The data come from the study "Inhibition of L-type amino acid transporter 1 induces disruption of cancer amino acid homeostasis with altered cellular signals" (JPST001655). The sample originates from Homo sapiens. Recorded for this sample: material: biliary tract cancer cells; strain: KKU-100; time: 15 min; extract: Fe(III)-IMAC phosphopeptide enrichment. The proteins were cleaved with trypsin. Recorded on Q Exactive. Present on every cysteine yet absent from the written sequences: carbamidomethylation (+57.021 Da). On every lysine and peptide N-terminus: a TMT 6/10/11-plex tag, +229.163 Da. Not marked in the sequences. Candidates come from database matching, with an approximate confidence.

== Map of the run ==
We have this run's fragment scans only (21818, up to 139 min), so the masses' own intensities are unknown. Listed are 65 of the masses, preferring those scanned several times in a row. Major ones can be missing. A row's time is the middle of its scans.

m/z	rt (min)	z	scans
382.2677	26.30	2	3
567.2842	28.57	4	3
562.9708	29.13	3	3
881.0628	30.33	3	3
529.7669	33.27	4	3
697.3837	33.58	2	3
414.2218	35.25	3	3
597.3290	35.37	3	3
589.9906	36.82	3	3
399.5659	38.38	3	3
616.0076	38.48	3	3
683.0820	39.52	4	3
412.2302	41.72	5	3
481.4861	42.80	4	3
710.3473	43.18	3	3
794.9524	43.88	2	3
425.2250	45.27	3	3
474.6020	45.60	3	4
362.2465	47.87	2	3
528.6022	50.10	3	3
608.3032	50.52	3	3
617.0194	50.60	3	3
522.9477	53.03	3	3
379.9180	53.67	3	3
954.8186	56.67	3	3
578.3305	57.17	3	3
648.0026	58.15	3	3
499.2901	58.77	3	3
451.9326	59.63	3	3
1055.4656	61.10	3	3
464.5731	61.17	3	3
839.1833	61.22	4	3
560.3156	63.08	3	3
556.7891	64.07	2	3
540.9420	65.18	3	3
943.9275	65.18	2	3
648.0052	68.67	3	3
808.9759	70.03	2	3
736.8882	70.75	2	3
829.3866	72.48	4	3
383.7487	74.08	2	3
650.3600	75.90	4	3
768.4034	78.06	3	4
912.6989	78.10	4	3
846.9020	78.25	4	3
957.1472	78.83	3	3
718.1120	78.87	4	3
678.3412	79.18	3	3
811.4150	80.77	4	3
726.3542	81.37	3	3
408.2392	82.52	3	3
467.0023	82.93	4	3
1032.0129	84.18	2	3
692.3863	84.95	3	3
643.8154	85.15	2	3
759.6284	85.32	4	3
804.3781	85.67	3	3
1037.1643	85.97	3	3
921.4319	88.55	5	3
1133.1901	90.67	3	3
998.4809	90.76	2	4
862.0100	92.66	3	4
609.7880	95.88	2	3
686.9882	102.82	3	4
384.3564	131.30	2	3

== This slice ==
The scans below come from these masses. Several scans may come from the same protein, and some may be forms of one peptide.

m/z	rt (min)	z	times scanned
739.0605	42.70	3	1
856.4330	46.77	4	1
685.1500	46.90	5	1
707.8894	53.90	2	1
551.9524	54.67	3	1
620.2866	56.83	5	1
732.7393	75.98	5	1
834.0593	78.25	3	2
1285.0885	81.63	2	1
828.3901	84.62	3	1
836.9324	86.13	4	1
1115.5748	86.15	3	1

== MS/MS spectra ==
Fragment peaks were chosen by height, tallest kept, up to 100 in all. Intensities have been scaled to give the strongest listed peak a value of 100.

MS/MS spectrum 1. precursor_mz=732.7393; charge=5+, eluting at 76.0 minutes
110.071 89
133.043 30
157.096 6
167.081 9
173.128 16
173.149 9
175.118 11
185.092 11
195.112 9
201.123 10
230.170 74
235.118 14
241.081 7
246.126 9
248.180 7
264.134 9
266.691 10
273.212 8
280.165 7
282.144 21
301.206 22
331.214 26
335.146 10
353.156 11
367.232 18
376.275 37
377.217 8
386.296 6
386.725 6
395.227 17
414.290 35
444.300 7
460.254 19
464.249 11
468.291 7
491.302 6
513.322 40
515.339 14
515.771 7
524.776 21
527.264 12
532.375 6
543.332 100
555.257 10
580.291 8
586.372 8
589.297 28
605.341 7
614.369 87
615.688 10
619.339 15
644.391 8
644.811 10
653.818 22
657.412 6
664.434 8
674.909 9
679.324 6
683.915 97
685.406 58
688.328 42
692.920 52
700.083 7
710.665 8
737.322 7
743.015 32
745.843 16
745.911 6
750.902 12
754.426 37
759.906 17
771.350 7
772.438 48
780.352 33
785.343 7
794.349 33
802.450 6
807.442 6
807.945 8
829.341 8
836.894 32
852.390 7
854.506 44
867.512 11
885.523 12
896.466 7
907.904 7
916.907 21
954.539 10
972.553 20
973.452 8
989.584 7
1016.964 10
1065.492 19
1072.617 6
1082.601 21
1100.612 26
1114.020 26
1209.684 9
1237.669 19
Labelled peaks: y(1) = 376.275 | y(2) = 532.375 | y(2)++ = 266.691 | y(3)++ = 331.214 | y(5)++ = 460.254 | y(6)++ = 524.776 | y(7)++ = 589.297 | y(8)++ = 653.818 | y(9)++ = 737.322 | b(1) = 301.206 | b(2) = 414.290 | b(3) = 543.332 | b(4) = 614.369 | b(5) = 685.406 | b(6) = 772.438 | b(7) = 885.523 | b(8) = 972.553 | b(9) = 1100.612 | b(10) = 1237.669 | b(10)++ = 619.339 | b(13)++ = 759.906 | b(15)++ = 896.466 | y(3)-NH3 = 644.391 | y(4)-H2O++ = 386.725 | y(6)-H2O++ = 515.771 | y(7)-H2O++ = 580.291 | y(8)-H2O++ = 644.811 | y(9)-H3PO4++ = 688.328 | y(10)-H3PO4++ = 745.843 | y(11)-H3PO4++ = 829.341 | b(6)-H2O = 754.426 | b(7)-H2O = 867.512 | b(8)-H2O = 954.539 | b(9)-H2O = 1082.601 | b(13)-H2O++ = 750.902 | b(14)-H2O++ = 807.442 | a(1) = 273.212 | a(2) = 386.296 | a(3) = 515.339 | a(4) = 586.372 | a(5) = 657.412 | a(9) = 1072.617 | PS-CO internal = 157.096 | PS-H2O internal = 167.081 | SL-CO internal = 173.128 | PS internal = 185.092 | PP internal = 195.112 | SL internal = 201.123 | HP internal = 235.118 | PPS-H2O internal = 264.134 | PPS internal = 282.144 | SQH-H2O internal = 335.146 | SQH internal = 353.156 | PPSL internal = 395.227 | PPSLC internal = 555.257 | imm. H = 110.071 | imm. C(cam) = 133.043 | intact tag = 230.170 | b(14)-H2O++ M+1 = 807.945
Match: ALEAASLSQHPPSLCIS(ph)DS(ph)EEEEEERK (prob. 0.85) or ALEAASLSQHPPS(ph)LCISDS(ph)EEEEEERK (prob. 0.10)
Localization is not certain.

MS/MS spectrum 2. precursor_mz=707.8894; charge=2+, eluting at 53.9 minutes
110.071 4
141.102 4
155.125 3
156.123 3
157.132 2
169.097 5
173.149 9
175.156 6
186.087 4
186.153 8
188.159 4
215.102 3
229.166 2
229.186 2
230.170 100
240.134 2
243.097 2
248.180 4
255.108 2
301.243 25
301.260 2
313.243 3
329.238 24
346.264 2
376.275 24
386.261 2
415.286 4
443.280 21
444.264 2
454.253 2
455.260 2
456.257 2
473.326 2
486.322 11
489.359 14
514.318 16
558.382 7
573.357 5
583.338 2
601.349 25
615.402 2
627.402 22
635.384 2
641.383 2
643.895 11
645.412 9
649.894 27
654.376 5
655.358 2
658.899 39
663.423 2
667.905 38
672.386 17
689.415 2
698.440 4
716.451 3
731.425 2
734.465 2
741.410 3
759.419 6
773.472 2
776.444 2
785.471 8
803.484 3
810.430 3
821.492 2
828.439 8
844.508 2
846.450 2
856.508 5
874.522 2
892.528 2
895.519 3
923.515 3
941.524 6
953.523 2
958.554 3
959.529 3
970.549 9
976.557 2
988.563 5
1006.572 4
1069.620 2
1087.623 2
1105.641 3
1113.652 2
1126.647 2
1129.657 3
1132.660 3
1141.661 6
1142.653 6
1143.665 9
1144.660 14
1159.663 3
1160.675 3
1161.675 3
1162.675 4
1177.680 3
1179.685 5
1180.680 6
Labelled peaks: y(1) = 376.275 | y(2) = 489.359 | b(1) = 329.238 | b(2) = 443.280 | b(3) = 514.318 | b(4) = 601.349 | b(5) = 672.386 | b(6) = 759.419 | y(3)-H3PO4 = 558.382 | y(4)-H3PO4 = 645.412 | y(5)-H3PO4 = 716.451 | y(6)-H3PO4 = 803.484 | y(7)-H3PO4 = 874.522 | y(8)-H3PO4 = 988.563 | b(4)-H2O = 583.338 | b(5)-H2O = 654.376 | b(5)-NH3 = 655.358 | b(6)-H2O = 741.410 | b(7)-H3PO4 = 828.439 | b(8)-H3PO4 = 941.524 | a(1) = 301.243 | a(2) = 415.286 | a(3) = 486.322 | a(4) = 573.357 | a(6) = 731.425 | precursor-H3PO4++ = 658.899 | intact tag = 230.170
Match: VNASASS(ph)LK (prob. 0.99)

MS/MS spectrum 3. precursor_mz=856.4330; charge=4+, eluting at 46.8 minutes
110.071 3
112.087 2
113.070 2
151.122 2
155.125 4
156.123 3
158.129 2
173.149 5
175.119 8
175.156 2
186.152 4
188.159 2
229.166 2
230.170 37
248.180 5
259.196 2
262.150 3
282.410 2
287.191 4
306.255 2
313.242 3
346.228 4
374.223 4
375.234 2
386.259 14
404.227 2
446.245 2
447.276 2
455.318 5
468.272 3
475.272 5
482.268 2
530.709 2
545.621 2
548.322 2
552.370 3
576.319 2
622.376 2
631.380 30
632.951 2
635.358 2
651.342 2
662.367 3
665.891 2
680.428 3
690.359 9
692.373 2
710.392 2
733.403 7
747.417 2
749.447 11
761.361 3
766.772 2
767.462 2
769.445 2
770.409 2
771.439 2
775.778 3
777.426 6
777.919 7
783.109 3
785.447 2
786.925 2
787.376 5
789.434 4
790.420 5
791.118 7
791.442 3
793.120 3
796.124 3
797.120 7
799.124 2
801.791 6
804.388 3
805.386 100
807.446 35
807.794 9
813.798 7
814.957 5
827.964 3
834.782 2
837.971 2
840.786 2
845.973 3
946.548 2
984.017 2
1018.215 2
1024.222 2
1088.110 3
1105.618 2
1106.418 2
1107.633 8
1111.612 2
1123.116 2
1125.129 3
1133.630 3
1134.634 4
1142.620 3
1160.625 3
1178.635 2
Labelled peaks: y(1) = 175.119 | y(2) = 262.150 | y(3) = 375.234 | y(6) = 710.392 | y(7) = 807.446 | y(7)++ = 404.227 | y(9)++ = 631.380 | b(1) = 287.191 | b(2) = 374.223 | b(3) = 475.272 | b(4) = 576.319 | b(5) = 690.359 | b(6) = 805.386 | y(7)-H2O = 789.434 | y(7)-NH3 = 790.420 | y(9)-H2O++ = 622.376 | y(10)-H3PO4++ = 665.891 | b(6)-H2O = 787.376 | b(11)-H3PO4++ = 777.426 | a(1) = 259.196 | a(2) = 346.228 | a(3) = 447.276 | a(4) = 548.322 | a(5) = 662.367 | PK internal = 455.318 | PPK internal = 552.370 | PPKQ internal = 680.428 | imm. H = 110.071 | imm. R-NH3 = 112.087 | intact tag = 230.170
Match: GSTTNDPPKQS(ph)PGSTS(ph)PKPPHTLSR at M+1 (prob. 0.80) or GSTTNDPPKQSPGS(ph)TS(ph)PKPPHTLSR at M+1 (prob. 0.05) or GSTTNDPPKQSPGST(ph)S(ph)PKPPHTLSR at M+1 (prob. 0.05)
Localization is not certain.

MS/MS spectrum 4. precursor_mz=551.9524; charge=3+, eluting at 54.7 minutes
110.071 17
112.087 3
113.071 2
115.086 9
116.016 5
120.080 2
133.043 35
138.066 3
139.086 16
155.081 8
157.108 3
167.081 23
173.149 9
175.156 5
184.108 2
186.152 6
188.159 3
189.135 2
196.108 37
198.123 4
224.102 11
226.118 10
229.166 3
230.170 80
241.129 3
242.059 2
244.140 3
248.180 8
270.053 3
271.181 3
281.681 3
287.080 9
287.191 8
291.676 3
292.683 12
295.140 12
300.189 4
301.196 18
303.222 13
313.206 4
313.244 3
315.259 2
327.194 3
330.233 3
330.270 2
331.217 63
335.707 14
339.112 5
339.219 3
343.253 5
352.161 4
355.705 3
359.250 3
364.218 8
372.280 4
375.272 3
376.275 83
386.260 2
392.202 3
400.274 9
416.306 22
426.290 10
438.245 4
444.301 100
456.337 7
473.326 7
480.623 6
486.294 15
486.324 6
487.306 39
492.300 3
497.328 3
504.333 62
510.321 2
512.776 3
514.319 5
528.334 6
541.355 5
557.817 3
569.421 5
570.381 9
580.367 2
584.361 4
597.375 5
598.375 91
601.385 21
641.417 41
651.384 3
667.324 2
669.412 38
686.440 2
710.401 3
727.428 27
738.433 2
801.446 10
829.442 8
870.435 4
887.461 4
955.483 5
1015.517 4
Labelled peaks: y(1) = 376.275 | y(2) = 504.333 | y(3) = 601.385 | y(3)++ = 301.196 | b(1) = 331.217 | b(2) = 444.301 | b(3) = 541.355 | b(4) = 598.375 | b(5) = 669.412 | b(6) = 829.442 | y(1)-NH3 = 359.250 | y(2)-H2O = 486.324 | y(2)-NH3 = 487.306 | y(3)-NH3 = 584.361 | y(3)-NH3++ = 292.683 | y(4)-H3PO4++ = 335.707 | y(5)-H3PO4 = 727.428 | y(5)-H3PO4++ = 364.218 | y(6)-H3PO4 = 887.461 | y(8)-H3PO4 = 1015.517 | b(2)-H2O = 426.290 | b(4)-H2O = 580.367 | b(8)-H3PO4 = 955.483 | a(1) = 303.222 | a(2) = 416.306 | a(4) = 570.381 | a(5) = 641.417 | a(6) = 801.446 | PG internal = 155.081 | PQ-CO internal = 198.123 | PQ internal = 226.118 | imm. C(cam) = 133.043 | intact tag = 230.170
Match: TLPGACGS(ph)PQK (prob. 0.99)

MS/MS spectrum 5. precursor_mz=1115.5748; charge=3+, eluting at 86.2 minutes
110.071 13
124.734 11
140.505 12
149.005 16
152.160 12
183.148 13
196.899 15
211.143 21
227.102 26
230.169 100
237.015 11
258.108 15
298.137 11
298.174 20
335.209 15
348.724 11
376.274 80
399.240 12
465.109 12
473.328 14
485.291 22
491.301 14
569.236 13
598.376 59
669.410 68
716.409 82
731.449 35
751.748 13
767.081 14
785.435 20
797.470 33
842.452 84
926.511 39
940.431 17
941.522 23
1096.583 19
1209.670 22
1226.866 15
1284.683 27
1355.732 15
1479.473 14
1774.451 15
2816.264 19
Labelled peaks: y(1) = 376.274 | y(2) = 491.301 | y(4) = 716.409 | y(6) = 940.431 | b(3) = 485.291 | b(4) = 598.376 | b(5) = 669.410 | b(6) = 797.470 | b(7) = 926.511 | b(12) = 1355.732 | y(5)-H3PO4 = 785.435 | y(6)-H3PO4 = 842.452 | y(7)-H3PO4 = 941.522 | b(9)-H2O = 1096.583 | b(10)-H2O = 1209.670 | PL-CO internal = 183.148 | PL internal = 211.143 | PE internal = 227.102 | QE internal = 258.108 | APE internal = 298.137 | PLS internal = 298.174 | intact tag = 230.169
Match: PSALAQETSLGAPEPLSGEQLVGS(ph)PQDK (prob. 0.90)

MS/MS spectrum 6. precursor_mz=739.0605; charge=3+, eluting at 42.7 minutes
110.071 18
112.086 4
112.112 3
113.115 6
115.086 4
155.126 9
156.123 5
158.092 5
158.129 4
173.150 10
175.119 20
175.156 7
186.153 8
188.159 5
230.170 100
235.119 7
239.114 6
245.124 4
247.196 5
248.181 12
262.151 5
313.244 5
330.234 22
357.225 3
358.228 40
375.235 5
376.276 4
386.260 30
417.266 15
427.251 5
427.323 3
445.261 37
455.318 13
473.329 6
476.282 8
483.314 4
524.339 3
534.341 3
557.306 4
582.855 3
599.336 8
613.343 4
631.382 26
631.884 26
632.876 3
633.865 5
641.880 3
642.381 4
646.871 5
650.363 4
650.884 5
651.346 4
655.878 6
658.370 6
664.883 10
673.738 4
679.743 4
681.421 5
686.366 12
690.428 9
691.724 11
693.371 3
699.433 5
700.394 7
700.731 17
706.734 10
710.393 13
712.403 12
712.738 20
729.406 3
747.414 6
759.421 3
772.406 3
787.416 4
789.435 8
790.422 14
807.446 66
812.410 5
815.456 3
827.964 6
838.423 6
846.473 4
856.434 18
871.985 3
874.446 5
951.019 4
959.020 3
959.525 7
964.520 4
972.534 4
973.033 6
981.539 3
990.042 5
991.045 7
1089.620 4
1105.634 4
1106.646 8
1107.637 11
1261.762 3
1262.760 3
Labelled peaks: y(1) = 175.119 | y(2) = 262.151 | y(3) = 375.235 | y(4) = 476.282 | y(5) = 613.343 | y(6) = 710.393 | y(7) = 807.446 | y(8)++ = 582.855 | y(9) = 1261.762 | y(9)++ = 631.382 | b(1) = 358.228 | b(2) = 445.261 | b(4) = 599.336 | b(5) = 686.366 | b(6) = 787.416 | y(1)-NH3 = 158.092 | y(2)-NH3 = 245.124 | y(3)-H2O = 357.225 | y(6)-NH3 = 693.371 | y(7)-H2O = 789.435 | y(7)-NH3 = 790.422 | b(2)-H2O = 427.251 | b(7)-H3PO4 = 856.434 | b(9)-H3PO4++ = 655.878 | b(13)-H3PO4++ = 871.985 | a(1) = 330.234 | a(2) = 417.266 | a(5) = 658.370 | a(6) = 759.421 | imm. H = 110.071 | imm. R-NH3 = 112.086 | intact tag = 230.170 | y(9)++ M+1 = 631.884 | y(9) M+1 = 1262.760
Match: QSPGSTS(ph)PKPPHTLSR (prob. 0.95)

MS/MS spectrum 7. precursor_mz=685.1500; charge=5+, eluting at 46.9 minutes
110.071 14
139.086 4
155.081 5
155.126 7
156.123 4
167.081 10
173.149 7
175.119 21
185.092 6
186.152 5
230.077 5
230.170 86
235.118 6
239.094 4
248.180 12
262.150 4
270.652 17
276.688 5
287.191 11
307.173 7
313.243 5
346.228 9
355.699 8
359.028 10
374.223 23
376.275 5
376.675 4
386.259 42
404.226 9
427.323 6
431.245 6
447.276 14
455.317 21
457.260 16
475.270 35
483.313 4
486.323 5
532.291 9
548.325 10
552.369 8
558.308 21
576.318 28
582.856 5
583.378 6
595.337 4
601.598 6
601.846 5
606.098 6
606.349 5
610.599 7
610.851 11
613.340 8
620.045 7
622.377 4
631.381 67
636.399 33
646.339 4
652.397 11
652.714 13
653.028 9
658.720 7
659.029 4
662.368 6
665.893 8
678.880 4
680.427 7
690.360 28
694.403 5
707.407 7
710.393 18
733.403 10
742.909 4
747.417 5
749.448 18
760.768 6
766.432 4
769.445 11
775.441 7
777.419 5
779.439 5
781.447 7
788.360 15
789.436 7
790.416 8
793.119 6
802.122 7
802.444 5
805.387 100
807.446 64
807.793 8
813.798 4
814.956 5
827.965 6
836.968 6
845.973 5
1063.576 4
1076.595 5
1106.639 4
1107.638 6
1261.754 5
Relative to scan 6, this peptide measures about 1206.55 Da heavier. Shared peaks include scan 6's y(1), y(2), y(5), y(6), y(7), y(8)++, y(9) and y(9)++.
Labelled peaks: y(1) = 175.119 | y(2) = 262.150 | y(5) = 613.340 | y(5)++ = 307.173 | y(6) = 710.393 | y(6)++ = 355.699 | y(7) = 807.446 | y(7)++ = 404.226 | y(8)++ = 582.856 | y(9) = 1261.754 | y(9)++ = 631.381 | b(1) = 287.191 | b(2) = 374.223 | b(3) = 475.270 | b(4) = 576.318 | b(5) = 690.360 | b(6) = 805.387 | b(9)++ = 678.880 | b(10)++ = 742.909 | y(7)-H2O = 789.436 | y(7)-NH3 = 790.416 | y(9)-H2O++ = 622.377 | y(10)-H3PO4++ = 665.893 | y(14)-H3PO4++ = 836.968 | b(3)-H2O = 457.260 | b(4)-H2O = 558.308 | b(6)-NH3 = 788.360 | b(11)-H3PO4++ = 777.419 | a(2) = 346.228 | a(3) = 447.276 | a(4) = 548.325 | a(5) = 662.368 | PG internal = 155.081 | ND internal = 230.077 | PH internal = 235.118 | PK-CO internal = 427.323 | PK internal = 455.317 | KQ internal = 486.323 | PPK internal = 552.369 | PKQ internal = 583.378 | PPKQ internal = 680.427 | imm. H = 110.071 | intact tag = 230.170
Match: GSTTNDPPKQS(ph)PGSTS(ph)PKPPHTLSR (prob. 0.90)

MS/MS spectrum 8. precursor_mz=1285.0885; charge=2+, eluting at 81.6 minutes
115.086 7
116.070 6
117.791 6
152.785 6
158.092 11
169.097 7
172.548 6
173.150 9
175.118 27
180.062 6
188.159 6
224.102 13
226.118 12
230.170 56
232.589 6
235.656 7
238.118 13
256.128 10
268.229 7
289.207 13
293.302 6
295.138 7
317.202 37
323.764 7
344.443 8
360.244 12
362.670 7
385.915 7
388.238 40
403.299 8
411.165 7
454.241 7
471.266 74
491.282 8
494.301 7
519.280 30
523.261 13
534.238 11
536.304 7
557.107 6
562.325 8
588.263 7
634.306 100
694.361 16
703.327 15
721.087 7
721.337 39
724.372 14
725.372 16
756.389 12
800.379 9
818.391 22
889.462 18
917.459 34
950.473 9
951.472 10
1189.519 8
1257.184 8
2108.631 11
Labelled peaks: y(1) = 175.118 | y(5) = 471.266 | b(1) = 317.202 | b(2) = 388.238 | b(3) = 519.280 | b(4) = 634.306 | b(5) = 721.337 | b(6) = 818.391 | b(7) = 917.459 | y(1)-NH3 = 158.092 | y(5)-NH3 = 454.241 | y(8)-H3PO4 = 724.372 | y(10)-H3PO4 = 950.473 | b(5)-H2O = 703.327 | b(6)-H2O = 800.379 | a(1) = 289.207 | a(2) = 360.244 | a(3) = 491.282 | a(7) = 889.462 | PA internal = 169.097 | PGA internal = 226.118 | PAS-H2O internal = 238.118 | PAS internal = 256.128 | PASMF internal = 534.238 | intact tag = 230.170 | y(10)-H3PO4 M+1 = 951.472
Match: SAMDSPVPASMFAPEPSS(ph)PGAAR (prob. 0.90) or SAMDSPVPASMFAPEPS(ph)SPGAAR (prob. 0.10)
Localization is not certain.

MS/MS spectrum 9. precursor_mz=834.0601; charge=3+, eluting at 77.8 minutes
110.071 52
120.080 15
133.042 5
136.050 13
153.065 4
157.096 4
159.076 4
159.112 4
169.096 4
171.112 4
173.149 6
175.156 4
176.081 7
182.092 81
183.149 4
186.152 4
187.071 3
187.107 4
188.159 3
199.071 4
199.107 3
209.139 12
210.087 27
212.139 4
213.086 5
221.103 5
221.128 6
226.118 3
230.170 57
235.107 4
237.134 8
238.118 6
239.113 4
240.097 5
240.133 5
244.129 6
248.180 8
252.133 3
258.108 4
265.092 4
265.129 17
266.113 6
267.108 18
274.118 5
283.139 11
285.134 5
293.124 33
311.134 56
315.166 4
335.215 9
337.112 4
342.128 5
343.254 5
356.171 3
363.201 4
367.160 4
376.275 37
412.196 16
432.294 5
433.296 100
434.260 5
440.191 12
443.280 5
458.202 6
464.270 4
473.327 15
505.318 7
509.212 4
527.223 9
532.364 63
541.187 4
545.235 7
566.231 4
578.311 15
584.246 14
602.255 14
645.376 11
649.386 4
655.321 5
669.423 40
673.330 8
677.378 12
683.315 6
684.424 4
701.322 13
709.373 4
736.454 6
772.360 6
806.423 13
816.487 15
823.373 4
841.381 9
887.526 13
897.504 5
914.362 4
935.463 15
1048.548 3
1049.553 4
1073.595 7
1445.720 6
Labelled peaks: y(1) = 376.275 | y(2) = 505.318 | y(4) = 709.373 | b(2) = 434.260 | b(4) = 578.311 | b(5) = 677.378 | b(6) = 806.423 | b(7) = 935.463 | b(8) = 1048.548 | y(4)-CH4SO = 645.376 | a(5) = 649.386 | imm. F = 120.080 | imm. C(cam) = 133.042 | intact tag = 230.170 | b(8) M+1 = 1049.553
Match: GFGSVEELCTNSS(ph)LGM(ox)EK at M+1 (prob. 0.45) or GFGSVEELCTNS(ph)SLGM(ox)EK at M+1 (prob. 0.30) or GFGSVEELCT(ph)NSSLGM(ox)EK at M+1 (prob. 0.05)
Localization is not certain.

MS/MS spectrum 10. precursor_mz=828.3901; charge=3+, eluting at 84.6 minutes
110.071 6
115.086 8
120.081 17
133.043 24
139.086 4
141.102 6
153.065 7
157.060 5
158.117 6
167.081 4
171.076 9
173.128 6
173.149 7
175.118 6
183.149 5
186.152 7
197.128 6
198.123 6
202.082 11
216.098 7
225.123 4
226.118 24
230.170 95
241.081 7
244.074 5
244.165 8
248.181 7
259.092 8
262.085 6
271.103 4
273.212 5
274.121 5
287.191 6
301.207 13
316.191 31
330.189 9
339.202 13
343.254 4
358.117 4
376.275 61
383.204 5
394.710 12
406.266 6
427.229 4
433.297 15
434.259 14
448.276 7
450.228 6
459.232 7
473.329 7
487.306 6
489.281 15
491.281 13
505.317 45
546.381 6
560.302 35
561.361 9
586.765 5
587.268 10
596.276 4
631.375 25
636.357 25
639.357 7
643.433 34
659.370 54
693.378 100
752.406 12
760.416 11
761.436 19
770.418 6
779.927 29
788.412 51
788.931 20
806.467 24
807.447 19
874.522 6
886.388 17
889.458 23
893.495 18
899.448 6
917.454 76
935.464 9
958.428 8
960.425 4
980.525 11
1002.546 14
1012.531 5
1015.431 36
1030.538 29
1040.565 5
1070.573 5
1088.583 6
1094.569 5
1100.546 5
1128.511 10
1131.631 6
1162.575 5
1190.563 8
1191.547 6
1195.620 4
Labelled peaks: y(1) = 376.275 | y(2) = 505.317 | y(3) = 636.357 | y(4) = 693.378 | y(5) = 806.467 | y(6) = 893.495 | y(7) = 980.525 | y(8) = 1094.569 | y(9) = 1195.620 | b(1) = 287.191 | b(2) = 434.259 | b(3) = 491.281 | b(6) = 886.388 | b(7) = 1015.431 | b(8) = 1128.511 | y(2)-H2O = 487.306 | b(4)-H3PO4 = 560.302 | b(5)-H3PO4 = 659.370 | b(6)-H3PO4 = 788.412 | b(7)-H3PO4 = 917.454 | b(8)-H3PO4 = 1030.538 | b(9)-H3PO4 = 1190.563 | a(2) = 406.266 | NS internal = 202.082 | TN internal = 216.098 | EE-H2O internal = 241.081 | CT-H2O internal = 244.074 | EE internal = 259.092 | CT internal = 262.085 | LC internal = 274.121 | imm. F = 120.081 | imm. C(cam) = 133.043 | intact tag = 230.170
Match: GFGS(ph)VEELCTNSSLGMEK (prob. 0.99)

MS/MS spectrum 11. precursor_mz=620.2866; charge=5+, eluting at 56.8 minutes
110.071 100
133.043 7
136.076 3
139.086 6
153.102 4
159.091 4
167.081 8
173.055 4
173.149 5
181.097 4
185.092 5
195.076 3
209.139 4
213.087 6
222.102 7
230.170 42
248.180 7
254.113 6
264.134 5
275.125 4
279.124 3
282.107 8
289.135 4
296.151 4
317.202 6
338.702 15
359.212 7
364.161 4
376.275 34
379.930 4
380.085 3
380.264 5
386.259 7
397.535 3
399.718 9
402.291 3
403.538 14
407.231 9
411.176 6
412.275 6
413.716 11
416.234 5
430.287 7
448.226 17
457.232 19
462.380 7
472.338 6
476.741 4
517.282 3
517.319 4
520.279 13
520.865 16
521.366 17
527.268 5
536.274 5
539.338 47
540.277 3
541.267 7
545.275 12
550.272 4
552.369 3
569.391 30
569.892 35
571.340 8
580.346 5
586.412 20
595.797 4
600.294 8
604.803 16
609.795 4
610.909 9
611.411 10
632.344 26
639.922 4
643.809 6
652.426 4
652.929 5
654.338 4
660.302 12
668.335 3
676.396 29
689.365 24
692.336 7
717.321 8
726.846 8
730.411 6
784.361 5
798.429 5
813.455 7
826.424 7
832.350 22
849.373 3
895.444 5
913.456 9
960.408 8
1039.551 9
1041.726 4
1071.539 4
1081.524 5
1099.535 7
Labelled peaks: y(1) = 376.275 | y(2) = 539.338 | y(3) = 676.396 | y(3)++ = 338.702 | y(4) = 813.455 | y(4)++ = 407.231 | y(6) = 1039.551 | y(6)++ = 520.279 | y(7)++ = 600.294 | y(8)++ = 643.809 | y(9)++ = 692.336 | b(1) = 317.202 | b(2) = 430.287 | b(3) = 517.319 | b(4) = 632.344 | b(5) = 689.365 | b(6) = 826.424 | b(6)++ = 413.716 | b(7) = 913.456 | b(7)++ = 457.232 | b(8) = 1099.535 | b(8)++ = 550.272 | b(10)++ = 668.335 | y(10)-H3PO4++ = 726.846 | y(11)-H3PO4++ = 784.361 | b(2)-H2O = 412.275 | b(7)-H2O = 895.444 | b(7)-H2O++ = 448.226 | b(8)-H2O = 1081.524 | b(8)-H2O++ = 541.267 | b(9)-H2O++ = 609.795 | a(2) = 402.291 | a(6) = 798.429 | a(8) = 1071.539 | PS-H2O internal = 167.081 | DG internal = 173.055 | PS internal = 185.092 | PD internal = 213.087 | HH internal = 275.125 | PEH internal = 364.161 | PDS(ph) internal = 380.085 | HSW internal = 411.176 | imm. H = 110.071 | imm. C(cam) = 133.043 | imm. Y = 136.076 | imm. W = 159.091 | intact tag = 230.170
Match: SISDGHSWHVPDS(ph)PSCPEHHYK (prob. 0.99)

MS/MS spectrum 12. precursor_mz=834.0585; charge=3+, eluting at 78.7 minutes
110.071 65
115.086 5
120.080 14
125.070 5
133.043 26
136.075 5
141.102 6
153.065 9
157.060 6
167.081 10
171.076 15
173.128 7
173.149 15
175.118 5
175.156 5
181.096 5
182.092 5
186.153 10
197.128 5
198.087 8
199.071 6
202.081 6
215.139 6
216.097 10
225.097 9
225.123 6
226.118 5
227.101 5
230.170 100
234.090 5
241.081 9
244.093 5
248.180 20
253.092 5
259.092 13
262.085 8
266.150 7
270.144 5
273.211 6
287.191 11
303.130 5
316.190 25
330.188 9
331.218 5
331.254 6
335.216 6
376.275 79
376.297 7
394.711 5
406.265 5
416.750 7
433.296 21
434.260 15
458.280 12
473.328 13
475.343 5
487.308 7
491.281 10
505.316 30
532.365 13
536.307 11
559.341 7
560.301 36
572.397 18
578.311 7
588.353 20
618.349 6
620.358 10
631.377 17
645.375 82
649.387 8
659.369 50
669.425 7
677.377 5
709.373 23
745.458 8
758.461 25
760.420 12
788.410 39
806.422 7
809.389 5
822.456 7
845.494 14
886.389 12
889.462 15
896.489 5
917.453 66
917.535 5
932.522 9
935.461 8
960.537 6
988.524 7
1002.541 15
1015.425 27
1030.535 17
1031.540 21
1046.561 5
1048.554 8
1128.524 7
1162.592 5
Labelled peaks: y(1) = 376.275 | y(2) = 505.316 | y(4) = 709.373 | y(5) = 822.456 | b(1) = 287.191 | b(2) = 434.260 | b(3) = 491.281 | b(6) = 886.389 | b(7) = 1015.425 | b(8) = 1128.524 | y(2)-H2O = 487.308 | y(3)-CH4SO = 588.353 | y(4)-CH4SO = 645.375 | y(5)-CH4SO = 758.461 | y(6)-CH4SO = 845.494 | y(7)-CH4SO = 932.522 | y(8)-CH4SO = 1046.561 | b(4)-H3PO4 = 560.301 | b(5)-H3PO4 = 659.369 | b(6)-H3PO4 = 788.410 | b(7)-H3PO4 = 917.453 | b(8)-H3PO4 = 1030.535 | a(2) = 406.265 | TNS internal = 303.130 | imm. F = 120.080 | imm. C(cam) = 133.043 | intact tag = 230.170 | b(8)-H3PO4 M+1 = 1031.540
Match: GFGS(ph)VEELCTNSSLGM(ox)EK at M+1 (prob. 0.98)

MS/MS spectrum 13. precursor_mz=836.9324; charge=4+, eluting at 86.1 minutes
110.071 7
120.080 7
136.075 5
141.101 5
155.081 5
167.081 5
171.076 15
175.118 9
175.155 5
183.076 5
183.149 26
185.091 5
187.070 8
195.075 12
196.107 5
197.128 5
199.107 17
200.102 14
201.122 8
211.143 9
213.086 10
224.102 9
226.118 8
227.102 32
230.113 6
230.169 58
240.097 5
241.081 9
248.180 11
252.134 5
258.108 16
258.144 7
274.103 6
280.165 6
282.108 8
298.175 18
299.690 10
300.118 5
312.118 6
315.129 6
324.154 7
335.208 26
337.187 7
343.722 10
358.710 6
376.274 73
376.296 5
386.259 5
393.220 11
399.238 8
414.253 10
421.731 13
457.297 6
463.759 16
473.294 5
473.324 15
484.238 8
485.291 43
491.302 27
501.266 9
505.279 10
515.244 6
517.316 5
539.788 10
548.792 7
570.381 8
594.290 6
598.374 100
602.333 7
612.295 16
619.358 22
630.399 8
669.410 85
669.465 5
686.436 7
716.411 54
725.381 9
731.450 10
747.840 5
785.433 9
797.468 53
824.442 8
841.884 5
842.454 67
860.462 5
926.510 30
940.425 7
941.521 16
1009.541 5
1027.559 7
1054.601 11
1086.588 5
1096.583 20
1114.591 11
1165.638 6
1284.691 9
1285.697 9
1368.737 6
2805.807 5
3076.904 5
Same neutral mass as scan 5, at another charge and at about the same time. Recurring here: that scan's b(4), b(5), b(6), b(7), y(1), y(2), y(4) and y(6).
Labelled peaks: y(1) = 376.274 | y(2) = 491.302 | y(3) = 619.358 | y(4) = 716.411 | y(4)++ = 358.710 | y(6) = 940.425 | b(2) = 414.253 | b(3) = 485.291 | b(4) = 598.374 | b(5) = 669.410 | b(6) = 797.468 | b(7) = 926.510 | b(8) = 1027.559 | b(9) = 1114.591 | b(11) = 1284.691 | y(2)-H2O = 473.294 | y(3)-NH3 = 602.333 | y(5)-H3PO4 = 785.433 | y(5)-H3PO4++ = 393.220 | y(6)-H3PO4 = 842.454 | y(6)-H3PO4++ = 421.731 | y(7)-H3PO4 = 941.521 | y(8)-H3PO4 = 1054.601 | y(11)-H3PO4 = 1368.737 | b(8)-H2O = 1009.541 | b(9)-H2O = 1096.583 | a(2) = 386.259 | a(3) = 457.297 | a(4) = 570.381 | a(9) = 1086.588 | PL-CO internal = 183.149 | GE internal = 187.070 | PE-CO internal = 199.107 | AQ internal = 200.102 | SL internal = 201.122 | PL internal = 211.143 | PQ internal = 226.118 | PE internal = 227.102 | QE-CO internal = 230.113 | QE-H2O internal = 240.097 | QE internal = 258.108 | SLG internal = 258.144 | SGE internal = 274.103 | PLS-H2O internal = 280.165 | PLS internal = 298.175 | GEQ internal = 315.129 | PEP internal = 324.154 | PLSGE internal = 484.238 | PLSGEQ internal = 612.295 | intact tag = 230.169 | b(11) M+1 = 1285.697
Match: PSALAQETSLGAPEPLSGEQLVGS(ph)PQDK (prob. 0.99)

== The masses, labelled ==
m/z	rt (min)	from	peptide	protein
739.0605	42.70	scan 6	QSPGSTS(ph)PKPPHTLSR	RRP8
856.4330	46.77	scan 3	GSTTNDPPKQS(ph)PGSTS(ph)PKPPHTLSR at M+1 (site uncertain)	RRP8
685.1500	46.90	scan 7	GSTTNDPPKQS(ph)PGSTS(ph)PKPPHTLSR	RRP8
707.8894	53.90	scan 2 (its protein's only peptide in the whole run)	VNASASS(ph)LK	FSCN1 (rests on one peptide)
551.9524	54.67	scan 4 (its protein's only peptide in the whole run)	TLPGACGS(ph)PQK	REV1 (rests on one peptide)
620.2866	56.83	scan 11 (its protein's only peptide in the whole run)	SISDGHSWHVPDS(ph)PSCPEHHYK	SYNE2 (rests on one peptide)
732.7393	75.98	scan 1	ALEAASLSQHPPSLCIS(ph)DS(ph)EEEEEERK (site uncertain)	RRP8
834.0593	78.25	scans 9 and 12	GFGS(ph)VEELCTNSSLGM(ox)EK at M+1	ERCC6L
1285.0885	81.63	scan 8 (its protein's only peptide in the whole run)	SAMDSPVPASMFAPEPSS(ph)PGAAR (site uncertain)	GTPBP1 (rests on one peptide)
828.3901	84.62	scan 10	GFGS(ph)VEELCTNSSLGMEK	ERCC6L
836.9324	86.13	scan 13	PSALAQETSLGAPEPLSGEQLVGS(ph)PQDK	ERCC6L
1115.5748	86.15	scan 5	PSALAQETSLGAPEPLSGEQLVGS(ph)PQDK	ERCC6L

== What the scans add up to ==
- Scans 1, 3, 6 and 7: 3 peptides of Ribosomal RNA-processing protein 8 (RRP8, O43159). These scans cover residues 46-72 and 161-185 of its 456 residues.
- Scans 5, 10, 12 and 13: 2 peptides of DNA excision repair protein ERCC-6-like (ERCC6L, Q2NKX8). These scans cover residues 817-834 and 1165-1192 of its 1250 residues. Scan 9 may belong here too.